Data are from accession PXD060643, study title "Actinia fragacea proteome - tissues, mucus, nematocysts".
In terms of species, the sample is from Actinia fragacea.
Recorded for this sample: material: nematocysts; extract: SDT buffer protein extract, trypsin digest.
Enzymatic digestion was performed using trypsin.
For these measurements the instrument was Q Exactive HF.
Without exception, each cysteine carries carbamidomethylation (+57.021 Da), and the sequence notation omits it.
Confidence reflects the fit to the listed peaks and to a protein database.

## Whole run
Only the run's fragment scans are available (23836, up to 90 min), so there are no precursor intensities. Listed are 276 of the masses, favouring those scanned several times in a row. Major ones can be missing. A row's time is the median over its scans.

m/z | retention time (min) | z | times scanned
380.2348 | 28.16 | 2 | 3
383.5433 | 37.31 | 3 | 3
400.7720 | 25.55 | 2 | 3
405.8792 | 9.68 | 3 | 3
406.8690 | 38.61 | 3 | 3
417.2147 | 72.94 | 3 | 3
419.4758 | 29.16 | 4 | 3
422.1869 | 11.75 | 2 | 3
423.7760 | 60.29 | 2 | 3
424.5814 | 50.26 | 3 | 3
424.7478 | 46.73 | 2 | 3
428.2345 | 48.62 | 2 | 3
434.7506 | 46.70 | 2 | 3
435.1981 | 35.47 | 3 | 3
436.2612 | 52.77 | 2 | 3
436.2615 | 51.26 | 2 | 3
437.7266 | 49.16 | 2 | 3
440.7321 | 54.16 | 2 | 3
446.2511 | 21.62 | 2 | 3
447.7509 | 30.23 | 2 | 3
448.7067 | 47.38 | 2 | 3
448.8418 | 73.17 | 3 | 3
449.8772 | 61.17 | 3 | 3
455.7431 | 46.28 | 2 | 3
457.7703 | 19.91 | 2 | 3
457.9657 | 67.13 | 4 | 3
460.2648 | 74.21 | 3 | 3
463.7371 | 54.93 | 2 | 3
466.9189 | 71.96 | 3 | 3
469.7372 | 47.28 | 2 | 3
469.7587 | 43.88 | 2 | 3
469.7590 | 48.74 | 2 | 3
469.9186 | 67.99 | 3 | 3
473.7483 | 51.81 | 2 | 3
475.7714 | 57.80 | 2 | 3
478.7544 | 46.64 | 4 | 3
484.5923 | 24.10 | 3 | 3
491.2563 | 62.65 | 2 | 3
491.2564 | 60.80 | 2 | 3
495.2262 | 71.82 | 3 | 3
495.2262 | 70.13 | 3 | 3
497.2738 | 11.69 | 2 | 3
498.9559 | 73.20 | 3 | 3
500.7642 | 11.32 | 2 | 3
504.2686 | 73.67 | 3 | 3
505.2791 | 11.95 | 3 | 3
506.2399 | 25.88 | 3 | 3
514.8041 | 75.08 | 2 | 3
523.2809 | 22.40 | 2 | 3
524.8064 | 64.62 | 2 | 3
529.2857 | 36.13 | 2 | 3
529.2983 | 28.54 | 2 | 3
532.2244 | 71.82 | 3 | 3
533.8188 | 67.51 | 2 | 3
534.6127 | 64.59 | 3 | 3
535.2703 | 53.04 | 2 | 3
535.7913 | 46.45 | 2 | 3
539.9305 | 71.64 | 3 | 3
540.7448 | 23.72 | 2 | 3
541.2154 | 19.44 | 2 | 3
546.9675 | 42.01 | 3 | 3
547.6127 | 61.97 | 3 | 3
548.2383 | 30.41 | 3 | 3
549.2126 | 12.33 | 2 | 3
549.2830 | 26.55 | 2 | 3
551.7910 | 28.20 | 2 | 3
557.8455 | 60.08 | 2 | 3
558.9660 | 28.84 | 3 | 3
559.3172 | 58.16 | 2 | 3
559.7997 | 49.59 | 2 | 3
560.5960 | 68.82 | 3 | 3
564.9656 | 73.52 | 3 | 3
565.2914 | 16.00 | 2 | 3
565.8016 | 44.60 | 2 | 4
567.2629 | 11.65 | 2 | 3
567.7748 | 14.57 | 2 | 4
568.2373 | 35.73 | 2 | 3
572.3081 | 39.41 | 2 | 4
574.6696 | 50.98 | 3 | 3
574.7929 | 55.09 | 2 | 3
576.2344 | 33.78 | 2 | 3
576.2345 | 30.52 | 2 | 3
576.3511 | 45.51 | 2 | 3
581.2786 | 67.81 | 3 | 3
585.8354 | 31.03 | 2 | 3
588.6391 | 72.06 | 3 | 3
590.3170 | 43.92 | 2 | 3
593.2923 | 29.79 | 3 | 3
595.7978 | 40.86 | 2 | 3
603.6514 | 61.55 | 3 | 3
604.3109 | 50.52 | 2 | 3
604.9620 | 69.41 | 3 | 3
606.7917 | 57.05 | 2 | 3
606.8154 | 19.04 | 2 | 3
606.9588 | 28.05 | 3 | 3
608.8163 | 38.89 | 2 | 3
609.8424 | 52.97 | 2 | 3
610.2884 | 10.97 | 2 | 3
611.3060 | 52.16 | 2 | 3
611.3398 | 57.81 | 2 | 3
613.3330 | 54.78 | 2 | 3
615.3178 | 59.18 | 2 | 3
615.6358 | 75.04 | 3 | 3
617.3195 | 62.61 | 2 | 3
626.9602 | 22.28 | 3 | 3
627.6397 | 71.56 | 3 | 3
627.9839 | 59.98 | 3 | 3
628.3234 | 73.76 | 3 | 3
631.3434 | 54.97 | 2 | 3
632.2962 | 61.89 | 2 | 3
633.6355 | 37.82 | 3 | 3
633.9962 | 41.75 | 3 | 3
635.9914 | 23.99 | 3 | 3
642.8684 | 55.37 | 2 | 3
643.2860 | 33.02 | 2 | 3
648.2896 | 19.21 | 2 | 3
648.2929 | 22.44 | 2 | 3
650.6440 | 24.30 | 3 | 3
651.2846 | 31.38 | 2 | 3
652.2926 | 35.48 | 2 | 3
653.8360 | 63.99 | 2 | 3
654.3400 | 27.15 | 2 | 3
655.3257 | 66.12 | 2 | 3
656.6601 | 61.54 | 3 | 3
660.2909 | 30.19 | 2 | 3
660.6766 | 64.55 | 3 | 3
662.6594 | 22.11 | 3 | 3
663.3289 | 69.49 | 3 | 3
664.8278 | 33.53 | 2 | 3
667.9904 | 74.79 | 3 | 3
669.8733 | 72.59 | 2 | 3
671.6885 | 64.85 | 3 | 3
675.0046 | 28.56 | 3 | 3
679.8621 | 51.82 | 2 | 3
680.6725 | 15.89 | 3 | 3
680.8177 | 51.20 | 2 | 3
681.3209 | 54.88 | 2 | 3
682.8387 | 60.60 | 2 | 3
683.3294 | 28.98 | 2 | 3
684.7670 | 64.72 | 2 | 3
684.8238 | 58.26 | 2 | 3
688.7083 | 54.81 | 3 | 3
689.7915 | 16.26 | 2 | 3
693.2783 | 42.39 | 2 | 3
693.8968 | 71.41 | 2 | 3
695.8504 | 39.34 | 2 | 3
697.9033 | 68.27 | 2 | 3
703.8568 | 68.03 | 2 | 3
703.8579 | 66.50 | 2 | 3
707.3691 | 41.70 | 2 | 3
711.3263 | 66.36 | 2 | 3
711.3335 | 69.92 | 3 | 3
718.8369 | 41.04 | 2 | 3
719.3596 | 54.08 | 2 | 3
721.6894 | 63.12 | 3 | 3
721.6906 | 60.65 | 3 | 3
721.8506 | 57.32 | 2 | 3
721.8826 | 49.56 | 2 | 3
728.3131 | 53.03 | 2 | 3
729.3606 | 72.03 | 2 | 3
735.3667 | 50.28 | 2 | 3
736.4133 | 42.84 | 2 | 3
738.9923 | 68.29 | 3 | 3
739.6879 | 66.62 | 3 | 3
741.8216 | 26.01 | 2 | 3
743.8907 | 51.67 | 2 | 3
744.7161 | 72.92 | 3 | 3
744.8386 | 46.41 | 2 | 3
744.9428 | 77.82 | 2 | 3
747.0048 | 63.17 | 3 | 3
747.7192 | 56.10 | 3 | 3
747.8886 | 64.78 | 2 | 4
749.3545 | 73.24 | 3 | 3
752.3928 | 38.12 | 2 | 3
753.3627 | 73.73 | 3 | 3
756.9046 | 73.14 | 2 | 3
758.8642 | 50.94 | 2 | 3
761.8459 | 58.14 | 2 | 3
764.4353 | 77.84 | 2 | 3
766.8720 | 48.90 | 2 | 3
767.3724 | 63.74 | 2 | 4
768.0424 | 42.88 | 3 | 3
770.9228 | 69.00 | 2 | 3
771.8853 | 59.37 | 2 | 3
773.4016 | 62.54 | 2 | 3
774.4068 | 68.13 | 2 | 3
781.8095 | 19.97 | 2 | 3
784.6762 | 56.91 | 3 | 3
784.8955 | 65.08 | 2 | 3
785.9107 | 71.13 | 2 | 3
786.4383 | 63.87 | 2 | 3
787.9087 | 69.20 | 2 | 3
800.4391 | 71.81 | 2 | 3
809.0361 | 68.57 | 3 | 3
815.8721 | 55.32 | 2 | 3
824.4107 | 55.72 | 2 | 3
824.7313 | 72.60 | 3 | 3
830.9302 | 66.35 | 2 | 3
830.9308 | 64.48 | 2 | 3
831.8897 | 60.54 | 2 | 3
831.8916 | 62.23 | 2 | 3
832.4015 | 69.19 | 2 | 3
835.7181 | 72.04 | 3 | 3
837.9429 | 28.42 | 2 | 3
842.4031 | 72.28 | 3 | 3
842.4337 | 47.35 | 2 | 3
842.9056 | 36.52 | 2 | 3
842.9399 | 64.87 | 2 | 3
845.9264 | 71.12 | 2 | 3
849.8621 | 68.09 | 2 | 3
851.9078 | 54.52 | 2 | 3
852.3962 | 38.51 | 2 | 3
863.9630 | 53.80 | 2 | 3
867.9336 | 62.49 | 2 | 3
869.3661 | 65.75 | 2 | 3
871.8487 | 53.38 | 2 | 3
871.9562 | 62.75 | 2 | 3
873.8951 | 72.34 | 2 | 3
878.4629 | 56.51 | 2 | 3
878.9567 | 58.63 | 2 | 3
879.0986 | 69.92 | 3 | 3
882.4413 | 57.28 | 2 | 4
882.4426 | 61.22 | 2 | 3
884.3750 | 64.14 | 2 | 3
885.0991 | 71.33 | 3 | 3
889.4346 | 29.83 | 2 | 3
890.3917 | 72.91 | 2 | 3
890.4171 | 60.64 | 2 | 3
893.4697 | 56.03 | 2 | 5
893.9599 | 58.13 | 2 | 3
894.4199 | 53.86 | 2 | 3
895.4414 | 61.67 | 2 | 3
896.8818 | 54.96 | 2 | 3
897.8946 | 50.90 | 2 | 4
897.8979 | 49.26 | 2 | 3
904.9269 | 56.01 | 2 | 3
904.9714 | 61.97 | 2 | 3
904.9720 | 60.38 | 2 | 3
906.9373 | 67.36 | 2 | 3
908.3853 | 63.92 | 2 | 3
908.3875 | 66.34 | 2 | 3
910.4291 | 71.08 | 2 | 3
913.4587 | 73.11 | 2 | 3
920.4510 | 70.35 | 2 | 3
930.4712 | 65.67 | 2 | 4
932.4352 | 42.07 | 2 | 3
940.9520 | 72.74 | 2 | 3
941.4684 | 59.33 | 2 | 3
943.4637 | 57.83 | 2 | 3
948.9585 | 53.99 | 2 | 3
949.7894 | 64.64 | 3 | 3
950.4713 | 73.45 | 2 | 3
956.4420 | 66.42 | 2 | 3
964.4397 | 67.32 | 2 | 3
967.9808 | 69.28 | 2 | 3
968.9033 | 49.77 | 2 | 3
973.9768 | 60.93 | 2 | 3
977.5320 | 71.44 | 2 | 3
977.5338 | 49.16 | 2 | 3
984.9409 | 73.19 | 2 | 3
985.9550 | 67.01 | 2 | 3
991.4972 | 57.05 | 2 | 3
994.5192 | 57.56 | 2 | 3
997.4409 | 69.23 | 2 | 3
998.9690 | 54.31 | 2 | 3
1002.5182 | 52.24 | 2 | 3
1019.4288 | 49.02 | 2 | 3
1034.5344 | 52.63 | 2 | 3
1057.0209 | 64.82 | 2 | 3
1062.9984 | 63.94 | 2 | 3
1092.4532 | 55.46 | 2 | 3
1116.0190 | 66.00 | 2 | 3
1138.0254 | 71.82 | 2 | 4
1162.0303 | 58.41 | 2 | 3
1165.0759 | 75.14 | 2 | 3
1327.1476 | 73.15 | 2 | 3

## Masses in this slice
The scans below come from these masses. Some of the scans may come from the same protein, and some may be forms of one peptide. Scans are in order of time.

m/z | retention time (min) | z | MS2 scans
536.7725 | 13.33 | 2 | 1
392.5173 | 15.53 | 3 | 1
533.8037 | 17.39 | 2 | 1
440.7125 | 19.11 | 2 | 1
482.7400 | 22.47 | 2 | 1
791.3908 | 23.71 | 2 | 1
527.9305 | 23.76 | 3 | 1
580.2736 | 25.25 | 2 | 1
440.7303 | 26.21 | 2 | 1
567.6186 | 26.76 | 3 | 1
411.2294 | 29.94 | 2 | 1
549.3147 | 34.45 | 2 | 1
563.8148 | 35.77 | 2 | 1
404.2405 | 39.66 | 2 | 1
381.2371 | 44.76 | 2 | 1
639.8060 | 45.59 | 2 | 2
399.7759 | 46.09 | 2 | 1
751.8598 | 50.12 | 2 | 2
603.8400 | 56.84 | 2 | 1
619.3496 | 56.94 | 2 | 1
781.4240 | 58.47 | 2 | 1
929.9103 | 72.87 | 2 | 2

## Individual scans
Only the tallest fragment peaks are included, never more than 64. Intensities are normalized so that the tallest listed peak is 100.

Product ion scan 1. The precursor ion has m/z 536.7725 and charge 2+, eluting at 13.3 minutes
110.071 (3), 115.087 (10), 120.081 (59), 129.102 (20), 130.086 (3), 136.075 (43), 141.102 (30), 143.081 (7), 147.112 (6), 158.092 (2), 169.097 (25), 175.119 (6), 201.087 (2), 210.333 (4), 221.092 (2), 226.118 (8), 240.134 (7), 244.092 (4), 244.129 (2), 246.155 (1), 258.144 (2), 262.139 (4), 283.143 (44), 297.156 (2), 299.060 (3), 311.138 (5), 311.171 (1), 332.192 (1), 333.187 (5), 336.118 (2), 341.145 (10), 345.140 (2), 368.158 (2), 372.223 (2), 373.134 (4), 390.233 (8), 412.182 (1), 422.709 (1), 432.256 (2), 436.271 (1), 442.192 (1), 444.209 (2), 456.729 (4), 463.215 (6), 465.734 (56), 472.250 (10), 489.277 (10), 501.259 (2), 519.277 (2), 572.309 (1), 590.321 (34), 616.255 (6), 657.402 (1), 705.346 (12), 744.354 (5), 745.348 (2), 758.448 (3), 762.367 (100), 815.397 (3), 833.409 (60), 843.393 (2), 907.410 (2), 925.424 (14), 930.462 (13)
Peak identities: {"590.321": "y6", "705.346": "y7", "489.277": "y5", "472.250": "y5-NH3", "226.118": "b2", "175.119": "y1", "432.256": "y4", "158.092": "y1-NH3", "297.156": "b3", "572.309": "y6-H2O"}
Peptide candidates:
#1 QPAADTGGVTR - 90%
Further peaks fit a co-eluting peptide: FYGDAEKDK, 2+, precursor 536.75. Ions: y1 147.112, y2 262.139, b2 311.138, b3 368.158, y3 390.233, y4 519.277, y7 762.367, y8 925.424

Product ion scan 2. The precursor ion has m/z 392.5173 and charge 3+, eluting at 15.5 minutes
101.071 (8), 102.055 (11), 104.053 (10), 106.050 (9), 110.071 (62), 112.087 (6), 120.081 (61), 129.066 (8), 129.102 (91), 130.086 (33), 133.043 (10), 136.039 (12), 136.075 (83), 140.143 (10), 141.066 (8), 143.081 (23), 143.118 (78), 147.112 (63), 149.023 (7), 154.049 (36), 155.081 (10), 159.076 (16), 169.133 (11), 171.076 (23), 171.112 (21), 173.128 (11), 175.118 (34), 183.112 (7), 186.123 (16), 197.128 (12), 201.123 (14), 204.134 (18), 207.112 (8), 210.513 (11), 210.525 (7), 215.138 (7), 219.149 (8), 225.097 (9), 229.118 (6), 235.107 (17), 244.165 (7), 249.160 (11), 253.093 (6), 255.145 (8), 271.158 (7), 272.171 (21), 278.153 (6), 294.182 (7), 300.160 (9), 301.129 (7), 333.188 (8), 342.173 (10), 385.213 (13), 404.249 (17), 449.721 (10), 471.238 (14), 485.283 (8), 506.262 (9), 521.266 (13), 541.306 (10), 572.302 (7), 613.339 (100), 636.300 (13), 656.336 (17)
Peak identities: {"129.102": "y1-H2O", "147.112": "y1", "110.071": "imm H", "130.086": "y1-NH3", "171.076": "b2-CH4SO", "204.134": "y2", "656.336": "y6", "404.249": "y4", "186.123": "y2-H2O", "471.238": "y9²⁺", "385.213": "y7²⁺", "541.306": "y5", "104.053": "imm M", "271.158": "y5²⁺"}
Peptide candidates:
#1 SM[Oxidation]GDIDHSLGK - 99%

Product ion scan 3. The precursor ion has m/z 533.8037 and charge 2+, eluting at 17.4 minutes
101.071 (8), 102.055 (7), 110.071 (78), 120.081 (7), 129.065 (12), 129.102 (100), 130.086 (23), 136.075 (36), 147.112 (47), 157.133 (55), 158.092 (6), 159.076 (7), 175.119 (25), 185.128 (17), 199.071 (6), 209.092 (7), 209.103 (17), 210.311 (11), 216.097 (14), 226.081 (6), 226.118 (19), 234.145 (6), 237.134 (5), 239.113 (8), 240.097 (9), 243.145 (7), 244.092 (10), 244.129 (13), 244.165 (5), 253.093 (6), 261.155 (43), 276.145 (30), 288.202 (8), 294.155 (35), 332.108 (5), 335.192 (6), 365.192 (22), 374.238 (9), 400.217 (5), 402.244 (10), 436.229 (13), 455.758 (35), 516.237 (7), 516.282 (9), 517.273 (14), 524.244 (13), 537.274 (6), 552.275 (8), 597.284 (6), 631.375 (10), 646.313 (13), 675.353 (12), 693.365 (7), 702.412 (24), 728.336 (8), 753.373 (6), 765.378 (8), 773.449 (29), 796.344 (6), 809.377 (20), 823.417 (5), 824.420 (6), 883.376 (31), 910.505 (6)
Peak identities: {"129.102": "a2", "110.071": "imm H", "157.133": "AL-CO internal", "147.112": "y1", "261.155": "y2", "294.155": "b3", "455.758": "y9²⁺", "276.145": "b3-H2O", "773.449": "y8", "702.412": "y7", "130.086": "y1-NH3", "365.192": "b4", "185.128": "AL internal", "209.103": "HA internal", "436.229": "b5", "244.129": "y2-NH3", "675.353": "b8-H2O", "631.375": "y6", "374.238": "y3", "693.365": "b8", "243.145": "y2-H2O", "159.076": "SA internal", "910.505": "y9", "237.134": "VH internal"}
Peptide candidates:
#1 GVHAAVSALNK - 99%

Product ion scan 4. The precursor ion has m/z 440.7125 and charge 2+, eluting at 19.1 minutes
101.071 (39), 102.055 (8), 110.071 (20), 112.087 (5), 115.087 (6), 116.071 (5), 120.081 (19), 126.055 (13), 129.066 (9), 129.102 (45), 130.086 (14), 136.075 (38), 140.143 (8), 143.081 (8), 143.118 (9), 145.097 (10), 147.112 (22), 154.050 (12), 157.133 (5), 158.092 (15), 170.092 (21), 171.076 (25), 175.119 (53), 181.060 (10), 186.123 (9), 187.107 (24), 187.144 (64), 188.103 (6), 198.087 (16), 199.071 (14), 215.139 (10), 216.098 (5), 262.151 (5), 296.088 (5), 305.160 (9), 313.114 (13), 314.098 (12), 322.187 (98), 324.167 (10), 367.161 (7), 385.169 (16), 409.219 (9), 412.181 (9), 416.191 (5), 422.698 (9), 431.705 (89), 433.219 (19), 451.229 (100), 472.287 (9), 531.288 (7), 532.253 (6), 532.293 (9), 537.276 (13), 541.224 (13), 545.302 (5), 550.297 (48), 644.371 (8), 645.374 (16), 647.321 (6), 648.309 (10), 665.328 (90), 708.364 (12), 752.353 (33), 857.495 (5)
Peak identities: {"451.229": "y3", "322.187": "y2", "665.328": "y5", "431.705": "parent-H2O²⁺", "175.119": "y1", "550.297": "y4", "101.071": "a1", "752.353": "y6", "120.081": "imm F", "433.219": "y3-H2O", "198.087": "b2-H2O", "158.092": "y1-NH3", "199.071": "b2-NH3", "541.224": "b5-H2O", "313.114": "b3-H2O", "314.098": "b3-NH3", "305.160": "y2-NH3", "412.181": "b4-H2O", "102.055": "imm E", "188.103": "a2", "216.098": "b2", "112.087": "imm R-NH3"}
Peptide candidates:
#1 QSDVEFR - 99%

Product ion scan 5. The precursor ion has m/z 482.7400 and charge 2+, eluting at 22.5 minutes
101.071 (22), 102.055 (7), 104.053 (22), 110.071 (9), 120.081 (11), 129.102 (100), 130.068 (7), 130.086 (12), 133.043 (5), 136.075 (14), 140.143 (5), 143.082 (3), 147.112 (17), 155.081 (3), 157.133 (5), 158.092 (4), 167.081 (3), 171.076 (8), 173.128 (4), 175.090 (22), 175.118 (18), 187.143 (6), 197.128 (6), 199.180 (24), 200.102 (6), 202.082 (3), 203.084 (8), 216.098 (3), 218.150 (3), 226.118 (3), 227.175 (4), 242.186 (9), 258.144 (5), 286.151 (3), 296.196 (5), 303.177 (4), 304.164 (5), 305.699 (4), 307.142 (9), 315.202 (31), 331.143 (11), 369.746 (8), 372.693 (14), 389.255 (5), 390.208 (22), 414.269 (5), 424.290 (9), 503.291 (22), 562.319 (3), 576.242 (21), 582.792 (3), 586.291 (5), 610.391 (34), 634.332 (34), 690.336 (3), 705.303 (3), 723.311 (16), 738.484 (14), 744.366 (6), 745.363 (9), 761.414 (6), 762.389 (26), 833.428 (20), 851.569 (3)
Peak identities: {"634.332": "y5", "762.389": "y6", "503.291": "y4", "175.090": "a2", "390.208": "y3", "104.053": "imm M", "101.071": "imm Q", "833.428": "y7", "175.118": "y1", "372.693": "y6-H2O²⁺", "331.143": "b3", "745.363": "y6-NH3", "203.084": "b2", "303.177": "y2", "158.092": "y1-NH3", "286.151": "y2-NH3"}
Peptide candidates:
#1 MAQMLSQR - 99%
Further peaks fit a co-eluting peptide: IIKPVVPAK, 2+, precursor 482.83. Ions: y1 147.112, y2 218.150, b2 227.175, y3 315.202, y4 414.269, y6 610.391, y7 738.484, y8 851.569

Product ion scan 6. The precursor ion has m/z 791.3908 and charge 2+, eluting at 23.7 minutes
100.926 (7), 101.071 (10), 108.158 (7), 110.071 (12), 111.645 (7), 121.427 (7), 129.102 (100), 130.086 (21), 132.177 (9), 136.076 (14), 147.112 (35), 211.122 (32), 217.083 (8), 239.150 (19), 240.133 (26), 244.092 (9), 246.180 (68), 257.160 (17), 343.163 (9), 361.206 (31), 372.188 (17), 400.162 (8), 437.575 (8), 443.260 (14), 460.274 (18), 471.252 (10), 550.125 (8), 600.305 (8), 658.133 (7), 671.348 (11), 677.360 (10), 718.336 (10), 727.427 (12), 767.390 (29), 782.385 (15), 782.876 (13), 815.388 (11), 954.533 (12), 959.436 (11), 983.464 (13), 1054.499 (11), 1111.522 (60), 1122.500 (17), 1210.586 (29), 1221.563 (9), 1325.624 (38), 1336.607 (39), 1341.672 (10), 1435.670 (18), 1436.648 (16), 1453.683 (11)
Peak identities: {"129.102": "y1-H2O", "246.180": "y2", "1111.522": "y11", "1336.607": "b13", "1325.624": "y13", "147.112": "y1", "361.206": "y3", "1210.586": "y12", "767.390": "y7", "240.133": "b2-NH3", "130.086": "y1-NH3", "239.150": "b2-H2O", "460.274": "y4", "1435.670": "b14", "372.188": "b3", "1122.500": "b11", "257.160": "b2", "1436.648": "y14-NH3", "782.385": "parent-H2O²⁺", "136.076": "imm Y", "443.260": "a4", "983.464": "y9", "782.876": "parent-NH3²⁺", "815.388": "b8", "1453.683": "y14", "959.436": "b10", "1054.499": "y10", "471.252": "b4", "101.071": "imm Q", "718.336": "b14²⁺", "1221.563": "b12", "343.163": "QDV internal", "244.092": "QD internal", "217.083": "TD internal"}
Peptide candidates:
#1 KQDVGATDSGYVDVK - 99%

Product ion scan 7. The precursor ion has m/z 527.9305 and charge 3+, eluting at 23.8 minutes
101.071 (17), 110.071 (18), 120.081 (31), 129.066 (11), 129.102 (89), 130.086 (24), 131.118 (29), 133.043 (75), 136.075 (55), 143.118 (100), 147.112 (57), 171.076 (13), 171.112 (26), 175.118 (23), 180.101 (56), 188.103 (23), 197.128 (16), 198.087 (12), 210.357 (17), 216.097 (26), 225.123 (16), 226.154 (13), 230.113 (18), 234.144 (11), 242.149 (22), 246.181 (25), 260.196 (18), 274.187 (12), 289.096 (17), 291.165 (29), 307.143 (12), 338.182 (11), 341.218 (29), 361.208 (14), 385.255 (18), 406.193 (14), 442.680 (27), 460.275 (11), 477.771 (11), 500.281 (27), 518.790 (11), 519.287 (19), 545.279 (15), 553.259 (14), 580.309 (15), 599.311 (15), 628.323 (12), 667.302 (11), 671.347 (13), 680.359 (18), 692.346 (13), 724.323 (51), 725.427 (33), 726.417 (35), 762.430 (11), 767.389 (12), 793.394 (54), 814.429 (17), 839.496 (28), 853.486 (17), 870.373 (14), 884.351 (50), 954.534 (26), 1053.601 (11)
Same neutral mass as scan 6, at another charge and at about the same time. Recurring here: scan 6's y1, y2, y3, y4 and y7.
Peak identities: {"129.102": "y1-H2O", "147.112": "y1", "136.075": "imm Y", "120.081": "b2-H2O²⁺", "246.181": "y2", "130.086": "y1-NH3", "680.359": "y6", "101.071": "imm Q", "599.311": "b6", "361.208": "y3", "767.389": "y7", "460.275": "y4"}
Peptide candidates:
#1 KQDVGATDSGYVDVK - 99%
Further peaks fit a co-eluting peptide: GLCGNFDGSK, 2+, precursor 527.74. Ions: b2 171.112, y2 234.144, y3 291.165, y4 406.193, y5 553.259, y6 667.302, y7 724.323, y8 884.351

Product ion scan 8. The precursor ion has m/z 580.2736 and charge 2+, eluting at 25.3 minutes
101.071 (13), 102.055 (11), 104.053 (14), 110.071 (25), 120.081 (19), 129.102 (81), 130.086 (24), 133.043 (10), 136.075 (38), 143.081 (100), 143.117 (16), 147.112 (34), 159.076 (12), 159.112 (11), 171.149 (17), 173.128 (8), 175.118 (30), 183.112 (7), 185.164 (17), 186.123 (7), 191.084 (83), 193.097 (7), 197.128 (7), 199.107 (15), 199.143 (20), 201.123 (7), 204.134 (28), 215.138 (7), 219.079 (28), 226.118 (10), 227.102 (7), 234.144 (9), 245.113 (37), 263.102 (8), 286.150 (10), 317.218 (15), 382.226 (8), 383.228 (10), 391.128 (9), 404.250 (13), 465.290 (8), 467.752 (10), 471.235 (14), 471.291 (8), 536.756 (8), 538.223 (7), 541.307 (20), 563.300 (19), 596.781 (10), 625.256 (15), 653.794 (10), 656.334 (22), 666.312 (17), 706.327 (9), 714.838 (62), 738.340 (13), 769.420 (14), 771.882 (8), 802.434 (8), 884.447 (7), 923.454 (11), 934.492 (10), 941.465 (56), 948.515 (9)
Relative to scan 2, this peptide measures about 16.00 Da lighter. The peaks in common include scan 2's y1, y2, y4, y5, y6 and y9²⁺.
Peak identities: {"191.084": "a2", "129.102": "y1-H2O", "941.465": "y9", "147.112": "y1", "204.134": "y2", "219.079": "b2", "110.071": "imm H", "130.086": "y1-NH3", "656.334": "y6", "541.307": "y5", "317.218": "y3", "104.053": "imm M", "471.235": "y9²⁺", "769.420": "y7", "404.250": "y4", "923.454": "y9-H2O", "391.128": "b4", "536.756": "y10²⁺", "186.123": "y2-H2O", "884.447": "y8"}
Peptide candidates:
#1 SMGDIDHSLGK - 99%

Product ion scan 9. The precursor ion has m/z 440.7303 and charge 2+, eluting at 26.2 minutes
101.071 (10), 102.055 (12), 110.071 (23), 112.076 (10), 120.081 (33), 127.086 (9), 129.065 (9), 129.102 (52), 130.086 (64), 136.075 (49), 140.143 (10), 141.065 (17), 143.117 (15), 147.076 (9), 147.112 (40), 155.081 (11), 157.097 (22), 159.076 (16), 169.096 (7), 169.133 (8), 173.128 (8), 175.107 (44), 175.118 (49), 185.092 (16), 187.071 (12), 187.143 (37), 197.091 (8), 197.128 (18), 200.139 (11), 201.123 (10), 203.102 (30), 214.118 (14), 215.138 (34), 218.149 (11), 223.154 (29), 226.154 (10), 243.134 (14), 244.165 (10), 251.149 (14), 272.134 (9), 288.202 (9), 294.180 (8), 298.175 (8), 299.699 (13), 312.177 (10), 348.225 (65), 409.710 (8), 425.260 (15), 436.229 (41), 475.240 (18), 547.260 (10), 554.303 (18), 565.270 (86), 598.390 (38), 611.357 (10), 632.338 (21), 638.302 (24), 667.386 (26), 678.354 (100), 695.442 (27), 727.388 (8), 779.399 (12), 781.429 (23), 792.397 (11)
Peak identities: {"678.354": "y5", "565.270": "y4", "175.118": "y1", "175.107": "a2", "436.229": "y3", "120.081": "imm F", "203.102": "b2", "185.092": "b2-H2O", "102.055": "imm E", "779.399": "y6", "547.260": "y4-H2O", "272.134": "y2-NH3", "298.175": "b3-H2O"}
Peptide candidates:
#1 TTIEFNR - 99%

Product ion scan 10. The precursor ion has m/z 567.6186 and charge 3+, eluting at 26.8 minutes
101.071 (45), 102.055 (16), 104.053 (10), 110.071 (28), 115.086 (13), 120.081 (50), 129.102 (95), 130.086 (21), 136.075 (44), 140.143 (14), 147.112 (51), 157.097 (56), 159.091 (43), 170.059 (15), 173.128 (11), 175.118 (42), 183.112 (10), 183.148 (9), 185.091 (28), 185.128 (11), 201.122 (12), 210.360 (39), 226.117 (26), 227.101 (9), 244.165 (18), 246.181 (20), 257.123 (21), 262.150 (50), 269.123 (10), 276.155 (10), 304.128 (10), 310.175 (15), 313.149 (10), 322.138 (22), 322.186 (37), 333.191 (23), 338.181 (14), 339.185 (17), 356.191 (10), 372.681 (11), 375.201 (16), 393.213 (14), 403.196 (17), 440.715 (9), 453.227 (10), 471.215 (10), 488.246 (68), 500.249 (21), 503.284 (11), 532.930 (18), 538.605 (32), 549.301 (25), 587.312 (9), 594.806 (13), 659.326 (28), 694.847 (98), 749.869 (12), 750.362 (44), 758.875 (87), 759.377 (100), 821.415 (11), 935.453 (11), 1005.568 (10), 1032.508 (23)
Peak identities: {"759.377": "y13²⁺ iso1", "694.847": "y12²⁺", "758.875": "y13²⁺", "488.246": "y4", "157.097": "a2", "120.081": "imm F", "262.150": "y2", "101.071": "imm Q", "750.362": "y13-NH3²⁺", "175.118": "y1", "538.605": "y14³⁺", "659.326": "y11²⁺", "185.091": "b2", "1032.508": "y9", "102.055": "imm E", "594.806": "y10²⁺", "749.869": "y13-H2O²⁺", "821.415": "y7", "935.453": "y8", "313.149": "b3", "471.215": "y4-NH3", "440.715": "b8²⁺", "587.312": "y5"}
Peptide candidates:
#1 SPQAERPNSFVPESR - 99%

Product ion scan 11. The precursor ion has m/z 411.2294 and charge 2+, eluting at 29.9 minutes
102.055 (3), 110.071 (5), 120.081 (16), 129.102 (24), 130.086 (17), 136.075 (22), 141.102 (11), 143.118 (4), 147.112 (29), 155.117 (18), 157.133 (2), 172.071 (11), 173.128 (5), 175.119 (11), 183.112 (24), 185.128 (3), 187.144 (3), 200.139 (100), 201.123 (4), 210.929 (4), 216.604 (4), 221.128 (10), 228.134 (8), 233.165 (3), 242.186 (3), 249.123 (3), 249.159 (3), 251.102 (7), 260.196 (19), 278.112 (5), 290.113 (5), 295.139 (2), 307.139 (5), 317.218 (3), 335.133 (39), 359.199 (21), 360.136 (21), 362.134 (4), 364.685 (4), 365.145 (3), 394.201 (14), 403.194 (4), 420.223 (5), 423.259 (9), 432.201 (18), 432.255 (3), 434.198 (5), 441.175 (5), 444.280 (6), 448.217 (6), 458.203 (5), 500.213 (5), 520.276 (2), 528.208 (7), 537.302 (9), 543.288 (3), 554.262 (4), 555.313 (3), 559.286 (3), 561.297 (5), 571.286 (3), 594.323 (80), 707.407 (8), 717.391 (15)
Peak identities: {"200.139": "a2", "594.323": "y5", "335.133": "GNY internal", "147.112": "y1", "129.102": "y1-H2O", "136.075": "imm Y", "260.196": "y2", "130.086": "y1-NH3", "172.071": "GN internal", "537.302": "y4", "423.259": "y3", "228.134": "b2", "707.407": "y6", "448.217": "IGNY internal", "278.112": "NY internal", "242.186": "y2-H2O", "520.276": "y4-NH3"}
Peptide candidates:
#1 NIGNYLK - 99%

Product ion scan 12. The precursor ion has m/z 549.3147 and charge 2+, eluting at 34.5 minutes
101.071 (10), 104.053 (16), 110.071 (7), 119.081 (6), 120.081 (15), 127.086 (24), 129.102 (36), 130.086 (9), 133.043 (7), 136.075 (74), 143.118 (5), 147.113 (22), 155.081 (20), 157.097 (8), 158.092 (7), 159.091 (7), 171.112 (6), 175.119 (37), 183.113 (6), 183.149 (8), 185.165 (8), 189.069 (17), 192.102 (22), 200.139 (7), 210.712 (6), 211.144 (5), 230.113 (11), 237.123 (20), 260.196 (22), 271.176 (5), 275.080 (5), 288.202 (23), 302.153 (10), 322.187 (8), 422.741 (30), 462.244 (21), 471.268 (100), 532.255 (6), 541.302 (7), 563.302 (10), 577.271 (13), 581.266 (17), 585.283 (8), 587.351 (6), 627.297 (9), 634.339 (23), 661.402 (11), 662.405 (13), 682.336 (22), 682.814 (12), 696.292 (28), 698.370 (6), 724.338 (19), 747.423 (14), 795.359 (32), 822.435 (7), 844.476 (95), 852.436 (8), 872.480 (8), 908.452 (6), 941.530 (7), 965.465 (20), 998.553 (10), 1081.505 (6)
Peak identities: {"471.268": "y9²⁺", "844.476": "y8", "129.102": "a2", "422.741": "y8²⁺", "634.339": "y6", "147.113": "y1", "260.196": "y2", "747.423": "y7", "563.302": "y5", "998.553": "y10", "130.086": "y1-NH3", "585.283": "PIASSE internal", "157.097": "b2", "941.530": "y9"}
Peptide candidates:
#1 VGPPIASSEIK - 99%

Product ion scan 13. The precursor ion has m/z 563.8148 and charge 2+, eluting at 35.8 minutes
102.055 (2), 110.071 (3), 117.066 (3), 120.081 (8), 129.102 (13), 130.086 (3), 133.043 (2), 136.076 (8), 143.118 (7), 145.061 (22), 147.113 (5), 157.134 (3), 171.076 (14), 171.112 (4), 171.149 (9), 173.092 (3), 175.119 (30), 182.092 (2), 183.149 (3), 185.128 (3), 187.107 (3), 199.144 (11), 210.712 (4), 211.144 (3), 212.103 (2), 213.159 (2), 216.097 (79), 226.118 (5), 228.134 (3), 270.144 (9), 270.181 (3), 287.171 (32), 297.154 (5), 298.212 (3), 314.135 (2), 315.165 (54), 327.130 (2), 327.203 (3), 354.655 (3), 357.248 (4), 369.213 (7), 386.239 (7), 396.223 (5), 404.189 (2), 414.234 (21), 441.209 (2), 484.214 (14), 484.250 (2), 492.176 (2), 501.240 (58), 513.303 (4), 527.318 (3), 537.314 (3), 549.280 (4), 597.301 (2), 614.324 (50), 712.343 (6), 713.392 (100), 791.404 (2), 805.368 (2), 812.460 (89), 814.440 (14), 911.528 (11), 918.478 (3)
Peak identities: {"713.392": "y6", "812.460": "y7", "216.097": "b3", "501.240": "y4", "315.165": "b4", "614.324": "y5", "287.171": "a4", "175.119": "y1", "145.061": "b2", "414.234": "b5", "484.214": "y4-NH3", "911.528": "y8", "199.144": "VV internal", "171.149": "VV-CO internal", "386.239": "a5", "143.118": "AV-CO internal", "297.154": "b4-H2O", "396.223": "b5-H2O", "171.112": "AV internal", "513.303": "b6", "117.066": "a2", "298.212": "VVV internal", "228.134": "GAV internal", "183.149": "LP-CO internal", "327.203": "GAVV internal", "211.144": "LP internal", "270.181": "AVV internal", "212.103": "PN internal", "327.130": "PND internal", "597.301": "y5-NH3", "404.189": "y3", "213.159": "VL internal"}
Peptide candidates:
#1 SGAVVVLPNDR - 99%

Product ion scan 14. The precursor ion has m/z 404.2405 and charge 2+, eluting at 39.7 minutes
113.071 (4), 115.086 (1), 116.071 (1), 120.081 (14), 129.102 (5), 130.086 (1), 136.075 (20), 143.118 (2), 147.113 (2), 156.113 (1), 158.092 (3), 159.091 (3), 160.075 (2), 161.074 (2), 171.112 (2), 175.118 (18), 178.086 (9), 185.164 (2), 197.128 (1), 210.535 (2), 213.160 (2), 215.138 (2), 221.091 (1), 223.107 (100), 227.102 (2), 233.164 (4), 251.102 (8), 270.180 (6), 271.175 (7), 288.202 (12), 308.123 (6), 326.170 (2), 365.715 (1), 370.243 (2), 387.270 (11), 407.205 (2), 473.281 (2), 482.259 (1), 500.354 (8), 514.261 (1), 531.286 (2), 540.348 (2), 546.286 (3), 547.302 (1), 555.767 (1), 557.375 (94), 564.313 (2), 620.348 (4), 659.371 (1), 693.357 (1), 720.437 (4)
Peak identities: {"223.107": "a2", "557.375": "y5", "136.075": "imm Y", "175.118": "y1", "288.202": "y2", "387.270": "y3", "251.102": "b2", "500.354": "y4", "271.175": "y2-NH3", "270.180": "GLV internal", "308.123": "b3", "158.092": "y1-NH3", "143.118": "GL-CO internal", "171.112": "GL internal", "370.243": "y3-NH3", "213.160": "LV internal", "185.164": "LV-CO internal", "540.348": "y5-NH3"}
Peptide candidates:
#1 YSGLVIR - 98%

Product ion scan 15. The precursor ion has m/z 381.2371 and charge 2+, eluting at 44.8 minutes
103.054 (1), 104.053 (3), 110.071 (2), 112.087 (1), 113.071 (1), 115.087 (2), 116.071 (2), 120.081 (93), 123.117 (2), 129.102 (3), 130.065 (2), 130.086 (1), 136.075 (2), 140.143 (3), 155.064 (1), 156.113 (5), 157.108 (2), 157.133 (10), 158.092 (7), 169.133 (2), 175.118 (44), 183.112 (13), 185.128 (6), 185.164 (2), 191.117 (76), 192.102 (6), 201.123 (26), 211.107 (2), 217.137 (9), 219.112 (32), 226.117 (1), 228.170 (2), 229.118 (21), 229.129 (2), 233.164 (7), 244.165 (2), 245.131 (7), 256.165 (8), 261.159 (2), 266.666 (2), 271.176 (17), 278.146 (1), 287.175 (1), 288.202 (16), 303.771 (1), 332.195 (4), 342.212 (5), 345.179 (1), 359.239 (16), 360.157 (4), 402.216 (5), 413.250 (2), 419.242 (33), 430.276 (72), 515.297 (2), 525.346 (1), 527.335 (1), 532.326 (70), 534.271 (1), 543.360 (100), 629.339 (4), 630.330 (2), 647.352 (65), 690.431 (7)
Peak identities: {"543.360": "y5", "120.081": "imm F", "191.117": "a2", "430.276": "y4", "175.118": "y1", "219.112": "b2", "271.176": "y2-NH3", "359.239": "y3", "288.202": "y2", "157.133": "LA-CO internal", "256.165": "LAA internal", "233.164": "FL-CO internal", "158.092": "y1-NH3", "690.431": "y6", "185.128": "LA internal", "342.212": "y3-NH3", "332.195": "b3", "413.250": "y4-NH3", "261.159": "FL internal", "157.108": "y1-H2O", "112.087": "imm R-NH3"}
Peptide candidates:
#1 AFLAALR - 99%

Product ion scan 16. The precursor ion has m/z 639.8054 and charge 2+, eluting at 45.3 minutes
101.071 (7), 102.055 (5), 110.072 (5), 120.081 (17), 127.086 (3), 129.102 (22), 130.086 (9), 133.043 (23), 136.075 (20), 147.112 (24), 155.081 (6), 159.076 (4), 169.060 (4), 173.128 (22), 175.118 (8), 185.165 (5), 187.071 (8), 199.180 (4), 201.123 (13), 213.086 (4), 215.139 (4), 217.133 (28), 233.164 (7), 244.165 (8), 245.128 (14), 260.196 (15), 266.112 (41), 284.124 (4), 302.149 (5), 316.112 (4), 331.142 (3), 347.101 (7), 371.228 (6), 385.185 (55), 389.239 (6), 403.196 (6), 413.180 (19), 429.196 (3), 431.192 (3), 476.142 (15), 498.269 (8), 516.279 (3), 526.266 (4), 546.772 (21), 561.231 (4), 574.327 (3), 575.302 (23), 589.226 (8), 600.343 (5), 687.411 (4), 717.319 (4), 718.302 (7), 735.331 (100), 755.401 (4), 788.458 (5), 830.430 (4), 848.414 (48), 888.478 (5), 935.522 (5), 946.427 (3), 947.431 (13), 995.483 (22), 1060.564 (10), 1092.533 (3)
Peak identities: {"735.331": "y6", "848.414": "y7", "266.112": "b3-H2O", "217.133": "PF-CO internal", "147.112": "y1", "575.302": "y5", "133.043": "imm C(cam)", "129.102": "y1-H2O", "995.483": "y8", "546.772": "y9²⁺", "413.180": "b4-H2O", "120.081": "imm F", "260.196": "y2", "476.142": "CGEE internal", "245.128": "PF internal", "130.086": "y1-NH3", "187.071": "b2", "347.101": "CGE internal", "718.302": "y6-NH3", "155.081": "GP internal", "389.239": "y3", "403.196": "a4", "371.228": "y3-H2O", "102.055": "a1", "302.149": "GPF internal", "169.060": "b2-H2O", "717.319": "y6-H2O", "316.112": "GEE internal", "284.124": "b3", "159.076": "a2", "526.266": "b5-H2O", "429.196": "GEEL internal", "127.086": "GP-CO internal", "331.142": "ICG internal", "1092.533": "y9", "431.192": "b4"}
Peptide candidates:
#1 EGPFICGEELK - 99%

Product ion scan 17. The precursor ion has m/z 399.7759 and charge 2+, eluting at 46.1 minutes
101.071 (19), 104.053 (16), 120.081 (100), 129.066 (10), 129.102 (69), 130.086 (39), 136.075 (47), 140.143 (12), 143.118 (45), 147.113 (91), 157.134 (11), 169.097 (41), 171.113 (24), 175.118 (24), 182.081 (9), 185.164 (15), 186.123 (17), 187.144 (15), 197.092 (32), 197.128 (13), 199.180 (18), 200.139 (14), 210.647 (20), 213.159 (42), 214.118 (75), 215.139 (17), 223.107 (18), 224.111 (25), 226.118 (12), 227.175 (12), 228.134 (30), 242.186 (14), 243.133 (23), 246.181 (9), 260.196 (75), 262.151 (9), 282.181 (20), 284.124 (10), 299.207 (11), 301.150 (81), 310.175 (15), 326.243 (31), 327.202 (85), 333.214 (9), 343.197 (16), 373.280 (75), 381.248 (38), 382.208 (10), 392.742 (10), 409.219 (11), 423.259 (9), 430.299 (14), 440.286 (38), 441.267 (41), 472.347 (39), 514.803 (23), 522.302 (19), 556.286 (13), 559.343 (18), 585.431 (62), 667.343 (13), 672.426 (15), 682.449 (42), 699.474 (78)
Peak identities: {"147.113": "y1", "327.202": "b3", "699.474": "y6", "260.196": "y2", "373.280": "y3", "214.118": "b2", "129.102": "y1-H2O", "585.431": "y5", "682.449": "y6-NH3", "130.086": "y1-NH3", "472.347": "y4", "440.286": "NLVI internal", "197.092": "b2-NH3", "326.243": "LVI internal", "186.123": "a2", "310.175": "b3-NH3", "242.186": "y2-H2O", "299.207": "a3"}
Peptide candidates:
#1 VNLVIIK - 99%

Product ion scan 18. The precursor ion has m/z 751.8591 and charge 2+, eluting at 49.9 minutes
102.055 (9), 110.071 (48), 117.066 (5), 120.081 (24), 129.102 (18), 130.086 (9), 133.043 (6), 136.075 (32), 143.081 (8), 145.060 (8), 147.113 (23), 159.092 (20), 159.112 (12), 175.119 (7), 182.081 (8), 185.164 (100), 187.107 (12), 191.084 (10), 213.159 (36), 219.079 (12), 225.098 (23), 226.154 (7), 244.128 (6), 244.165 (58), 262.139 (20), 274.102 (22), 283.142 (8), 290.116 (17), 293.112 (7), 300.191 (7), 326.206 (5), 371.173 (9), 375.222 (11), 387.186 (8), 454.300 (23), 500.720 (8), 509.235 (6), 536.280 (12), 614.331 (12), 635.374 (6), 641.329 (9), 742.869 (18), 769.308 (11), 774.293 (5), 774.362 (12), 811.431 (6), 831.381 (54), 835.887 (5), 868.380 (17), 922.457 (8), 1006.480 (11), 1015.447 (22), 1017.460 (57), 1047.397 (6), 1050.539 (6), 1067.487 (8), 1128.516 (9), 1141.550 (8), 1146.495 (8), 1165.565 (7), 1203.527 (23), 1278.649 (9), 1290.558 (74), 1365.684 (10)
Peak identities: {"136.075": "imm Y", "147.113": "y1", "129.102": "y1-H2O", "290.116": "b3", "219.079": "b2", "191.084": "a2", "641.329": "y5", "130.086": "y1-NH3", "1141.550": "y10", "811.431": "y7"}
Peptide candidates:
#1 SMAATNDGISYMIK with an M+1 precursor - 80%
#2 something unlisted - 20%

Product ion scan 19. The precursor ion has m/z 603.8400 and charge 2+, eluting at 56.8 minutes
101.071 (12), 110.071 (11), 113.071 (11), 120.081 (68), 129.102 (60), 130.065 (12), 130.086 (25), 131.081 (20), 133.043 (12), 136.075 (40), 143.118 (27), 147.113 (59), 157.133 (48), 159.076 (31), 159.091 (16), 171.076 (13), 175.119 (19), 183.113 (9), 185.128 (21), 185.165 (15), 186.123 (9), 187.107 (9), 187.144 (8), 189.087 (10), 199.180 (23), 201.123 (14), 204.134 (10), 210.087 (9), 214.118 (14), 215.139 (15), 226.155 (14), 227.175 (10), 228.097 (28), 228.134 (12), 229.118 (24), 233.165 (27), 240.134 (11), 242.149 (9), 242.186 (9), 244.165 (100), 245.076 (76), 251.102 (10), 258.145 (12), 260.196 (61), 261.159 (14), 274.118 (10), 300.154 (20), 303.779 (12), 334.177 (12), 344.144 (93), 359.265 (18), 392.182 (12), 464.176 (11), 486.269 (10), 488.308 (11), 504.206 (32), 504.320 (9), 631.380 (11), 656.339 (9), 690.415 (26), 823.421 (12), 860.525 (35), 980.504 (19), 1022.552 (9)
Peak identities: {"244.165": "y2", "120.081": "imm F", "129.102": "y1-H2O", "147.113": "y1", "860.525": "y8", "159.076": "b2", "228.097": "b3-H2O", "690.415": "y6", "130.086": "y1-NH3", "131.081": "a2", "226.155": "y2-H2O", "334.177": "SVF internal", "258.145": "GLS internal", "240.134": "GLS-H2O internal", "504.320": "y4"}
Peptide candidates:
#1 ASSTGLSVFIPK - 99%

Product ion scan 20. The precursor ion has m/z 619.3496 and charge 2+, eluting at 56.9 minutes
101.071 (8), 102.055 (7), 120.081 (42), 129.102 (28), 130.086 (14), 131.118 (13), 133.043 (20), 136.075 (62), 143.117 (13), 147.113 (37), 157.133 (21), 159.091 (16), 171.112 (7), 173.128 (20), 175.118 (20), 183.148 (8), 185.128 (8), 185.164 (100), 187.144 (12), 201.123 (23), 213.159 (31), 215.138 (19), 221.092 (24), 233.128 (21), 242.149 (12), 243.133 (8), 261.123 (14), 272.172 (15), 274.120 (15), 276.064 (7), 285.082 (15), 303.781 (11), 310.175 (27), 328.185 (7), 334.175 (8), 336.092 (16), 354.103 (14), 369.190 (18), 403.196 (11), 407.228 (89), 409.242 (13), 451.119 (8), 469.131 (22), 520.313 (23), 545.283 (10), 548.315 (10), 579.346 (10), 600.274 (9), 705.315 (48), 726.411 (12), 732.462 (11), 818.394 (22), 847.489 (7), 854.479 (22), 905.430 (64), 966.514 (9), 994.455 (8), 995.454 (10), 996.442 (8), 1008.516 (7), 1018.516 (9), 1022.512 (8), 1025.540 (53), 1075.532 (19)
Peak identities: {"185.164": "a2", "136.075": "imm Y", "1025.540": "y10", "120.081": "imm F", "147.113": "y1", "213.159": "b2", "129.102": "y1-H2O", "310.175": "y2", "854.479": "y8", "130.086": "y1-NH3", "409.242": "y3", "726.411": "y6", "579.346": "y5", "1008.516": "y10-NH3"}
Peptide candidates:
#1 VIGNGAFGLVYK - 99%

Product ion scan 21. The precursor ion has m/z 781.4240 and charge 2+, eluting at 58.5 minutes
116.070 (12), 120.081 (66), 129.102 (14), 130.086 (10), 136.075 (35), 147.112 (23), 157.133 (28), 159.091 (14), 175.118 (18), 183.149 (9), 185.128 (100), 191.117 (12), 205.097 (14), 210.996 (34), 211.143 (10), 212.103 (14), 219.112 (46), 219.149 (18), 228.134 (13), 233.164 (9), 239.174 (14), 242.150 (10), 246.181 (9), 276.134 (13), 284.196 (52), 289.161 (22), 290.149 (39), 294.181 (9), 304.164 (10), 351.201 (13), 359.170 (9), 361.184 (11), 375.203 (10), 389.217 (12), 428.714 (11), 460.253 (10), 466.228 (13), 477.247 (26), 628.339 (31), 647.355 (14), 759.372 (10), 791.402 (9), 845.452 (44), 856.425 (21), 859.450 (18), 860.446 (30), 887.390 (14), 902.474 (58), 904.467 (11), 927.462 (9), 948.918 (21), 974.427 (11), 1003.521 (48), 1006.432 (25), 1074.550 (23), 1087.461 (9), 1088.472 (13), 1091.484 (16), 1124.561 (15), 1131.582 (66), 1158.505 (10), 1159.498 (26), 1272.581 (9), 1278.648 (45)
Peak identities: {"185.128": "b2", "1131.582": "y12", "120.081": "imm F", "902.474": "y9", "284.196": "b3", "1003.521": "y10", "1278.648": "y13", "845.452": "y8", "157.133": "a2", "477.247": "y4", "1074.550": "y11", "147.112": "y1", "205.097": "FG internal", "129.102": "y1-H2O", "647.355": "y6", "276.134": "FGA internal", "130.086": "y1-NH3", "375.203": "AVFG internal", "304.164": "VFG internal", "246.181": "y2"}
Peptide candidates:
#1 LAVFGATGPTGICAVK - 99%

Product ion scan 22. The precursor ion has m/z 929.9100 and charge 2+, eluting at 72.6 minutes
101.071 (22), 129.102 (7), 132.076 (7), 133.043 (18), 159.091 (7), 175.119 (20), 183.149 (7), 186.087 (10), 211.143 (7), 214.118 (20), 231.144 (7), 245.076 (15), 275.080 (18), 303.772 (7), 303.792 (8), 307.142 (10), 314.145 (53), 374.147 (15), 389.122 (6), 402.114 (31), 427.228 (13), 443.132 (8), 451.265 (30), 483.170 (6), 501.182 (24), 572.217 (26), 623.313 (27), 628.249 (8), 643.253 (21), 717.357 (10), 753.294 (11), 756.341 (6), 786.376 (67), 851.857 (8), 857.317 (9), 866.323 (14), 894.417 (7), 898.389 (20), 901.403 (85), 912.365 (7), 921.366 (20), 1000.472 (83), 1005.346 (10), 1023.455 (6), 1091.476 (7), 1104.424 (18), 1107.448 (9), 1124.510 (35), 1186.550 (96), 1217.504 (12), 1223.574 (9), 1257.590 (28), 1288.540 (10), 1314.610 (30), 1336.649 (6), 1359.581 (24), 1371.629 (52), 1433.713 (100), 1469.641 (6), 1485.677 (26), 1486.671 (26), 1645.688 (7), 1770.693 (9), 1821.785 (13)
Peak identities: {"1186.550": "y9", "901.403": "y7", "1000.472": "y8", "786.376": "y6", "1371.629": "y12", "1314.610": "y11", "451.265": "y3", "1257.590": "y10", "623.313": "y5", "1486.671": "y13 iso1", "1485.677": "y13", "175.119": "y1", "214.118": "b2", "133.043": "imm C(cam)", "275.080": "NC internal", "374.147": "b3", "159.091": "imm W", "1645.688": "y14", "389.122": "NCN internal"}
Peptide candidates:
#1 VNCNGGAWVDYGDYLR - 99%
Further peaks fit a co-eluting peptide: ANQLPLVTEFSDETAPK, 2+, precursor 930.47. Ions: b2 186.087, b3 314.145, b4 427.228, y8 894.417, y9 1023.455, y10 1124.510, y11 1223.574, y13 1433.713

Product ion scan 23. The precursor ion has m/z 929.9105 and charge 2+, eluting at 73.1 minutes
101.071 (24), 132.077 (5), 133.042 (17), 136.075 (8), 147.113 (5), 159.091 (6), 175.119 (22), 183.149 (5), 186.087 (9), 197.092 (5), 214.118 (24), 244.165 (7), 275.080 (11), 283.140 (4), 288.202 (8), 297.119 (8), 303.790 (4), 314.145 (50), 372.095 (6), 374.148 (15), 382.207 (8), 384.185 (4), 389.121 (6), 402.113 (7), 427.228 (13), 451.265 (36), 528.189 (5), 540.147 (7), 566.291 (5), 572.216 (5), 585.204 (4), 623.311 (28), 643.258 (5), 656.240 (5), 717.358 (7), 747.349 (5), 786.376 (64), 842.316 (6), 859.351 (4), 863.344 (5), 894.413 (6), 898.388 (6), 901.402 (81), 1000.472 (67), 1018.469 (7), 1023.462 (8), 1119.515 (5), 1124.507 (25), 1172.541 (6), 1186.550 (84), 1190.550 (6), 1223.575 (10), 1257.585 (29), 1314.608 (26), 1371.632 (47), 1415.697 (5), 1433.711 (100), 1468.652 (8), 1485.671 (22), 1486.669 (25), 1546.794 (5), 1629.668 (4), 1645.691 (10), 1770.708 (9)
The same precursor as scan 22. Recurring here: that scan's y7, y8, y9, y10, y11, y12, y13 and y14.
Peak identities: {"1186.550": "y9", "901.402": "y7", "1000.472": "y8", "786.376": "y6", "1371.632": "y12", "451.265": "y3", "1257.585": "y10", "623.311": "y5", "1314.608": "y11", "1486.669": "y13 iso1", "214.118": "b2", "1485.671": "y13", "175.119": "y1", "133.042": "imm C(cam)", "374.148": "b3", "275.080": "NC internal", "1645.691": "y14", "288.202": "y2", "1468.652": "y13-NH3", "136.075": "imm Y", "389.121": "NCN internal", "842.316": "b8-NH3", "159.091": "imm W", "528.189": "b5-NH3", "566.291": "y4", "197.092": "b2-NH3", "656.240": "b7-NH3", "859.351": "b8", "585.204": "b6-NH3"}
Peptide candidates:
#1 VNCNGGAWVDYGDYLR - 99%
Further peaks fit a co-eluting peptide: ANQLPLVTEFSDETAPK, 2+, precursor 930.47. Ions: y1 147.113, b2 186.087, y2 244.165, b3 314.145, b4 427.228, y7 747.349, y8 894.413, y9 1023.462, y10 1124.507, y11 1223.575, y13 1433.711, y14 1546.794

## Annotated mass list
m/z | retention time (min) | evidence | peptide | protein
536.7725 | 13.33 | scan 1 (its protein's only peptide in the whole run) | QPAADTGGVTR | Uncharacterized protein LOC116297442 (A0A6P8IA12) (rests on one peptide)
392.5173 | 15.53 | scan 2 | SM[Oxidation]GDIDHSLGK | Glutathione S-transferase DHAR1, mitochondrial-like (A0A6P8HYC5)
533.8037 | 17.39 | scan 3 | GVHAAVSALNK | dCMP deaminase (A0A6P8H219)
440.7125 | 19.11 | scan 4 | QSDVEFR | Glutathione S-transferase DHAR1, mitochondrial-like (A0A6P8HYC5)
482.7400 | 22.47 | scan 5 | MAQMLSQR | dCMP deaminase (A0A6P8H219)
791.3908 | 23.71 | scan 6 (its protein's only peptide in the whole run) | KQDVGATDSGYVDVK | Cathepsin L1-like (A0A6P8J027) (rests on one peptide)
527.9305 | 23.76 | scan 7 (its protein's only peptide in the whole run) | KQDVGATDSGYVDVK | Cathepsin L1-like (A0A6P8J027) (rests on one peptide)
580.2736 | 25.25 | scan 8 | SMGDIDHSLGK | Glutathione S-transferase DHAR1, mitochondrial-like (A0A6P8HYC5)
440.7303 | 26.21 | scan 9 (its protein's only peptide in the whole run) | TTIEFNR | Uncharacterized protein LOC116290325 (A0A6P8HKG8) (rests on one peptide)
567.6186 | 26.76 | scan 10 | SPQAERPNSFVPESR | dCMP deaminase (A0A6P8H219)
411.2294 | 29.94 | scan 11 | NIGNYLK | Glutathione S-transferase DHAR1, mitochondrial-like (A0A6P8HYC5)
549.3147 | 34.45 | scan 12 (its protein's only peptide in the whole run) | VGPPIASSEIK | long-chain-fatty-acid--CoA ligase (A0A6P8IC32) (rests on one peptide)
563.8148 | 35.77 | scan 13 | SGAVVVLPNDR | dCMP deaminase (A0A6P8H219)
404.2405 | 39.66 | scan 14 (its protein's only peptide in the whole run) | YSGLVIR | Endothelin-converting enzyme 1-like isoform X1 (A0A6P8I8C6) (rests on one peptide)
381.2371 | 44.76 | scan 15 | AFLAALR | dCMP deaminase (A0A6P8H219)
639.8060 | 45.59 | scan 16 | EGPFICGEELK | Glutathione S-transferase DHAR1, mitochondrial-like (A0A6P8HYC5)
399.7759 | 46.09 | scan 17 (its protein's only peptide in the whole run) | VNLVIIK | 3-hydroxyisobutyryl-CoA hydrolase, mitochondrial (A0A6P8HL99) (rests on one peptide)
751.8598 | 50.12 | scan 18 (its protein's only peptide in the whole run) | SMAATNDGISYMIK with an M+1 precursor (uncertain) | DnaJ homolog subfamily C member 13-like (A0A6P8IXI7), if the peptide is right (rests on one peptide)
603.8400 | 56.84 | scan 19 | ASSTGLSVFIPK | dCMP deaminase (A0A6P8H219)
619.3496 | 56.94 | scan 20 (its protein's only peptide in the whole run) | VIGNGAFGLVYK | receptor protein-tyrosine kinase (A0A6P8IBQ2) (rests on one peptide)
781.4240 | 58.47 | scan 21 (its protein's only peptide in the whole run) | LAVFGATGPTGICAVK | Flavin reductase (NADPH)-like (A0A6P8HTJ4) (rests on one peptide)
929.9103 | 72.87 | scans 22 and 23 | VNCNGGAWVDYGDYLR | Uncharacterized protein LOC116295620 isoform X3 (A0A6P8HSK9)

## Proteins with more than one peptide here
- Scans 2, 4, 8, 11 and 16: 4 peptides of Glutathione S-transferase DHAR1, mitochondrial-like (LOC116296503, A0A6P8HYC5, Actinia tenebrosa). These scans cover residues 53-59, 137-147, 149-159 and 203-209 of its 236 residues.
- Scans 3, 5, 10, 13, 15 and 19: 6 peptides of dCMP deaminase (LOC116286949, A0A6P8H219, Actinia tenebrosa). These scans cover residues 35-49, 87-97, 107-117, 174-185, 328-335 and 448-454 of its 481 residues.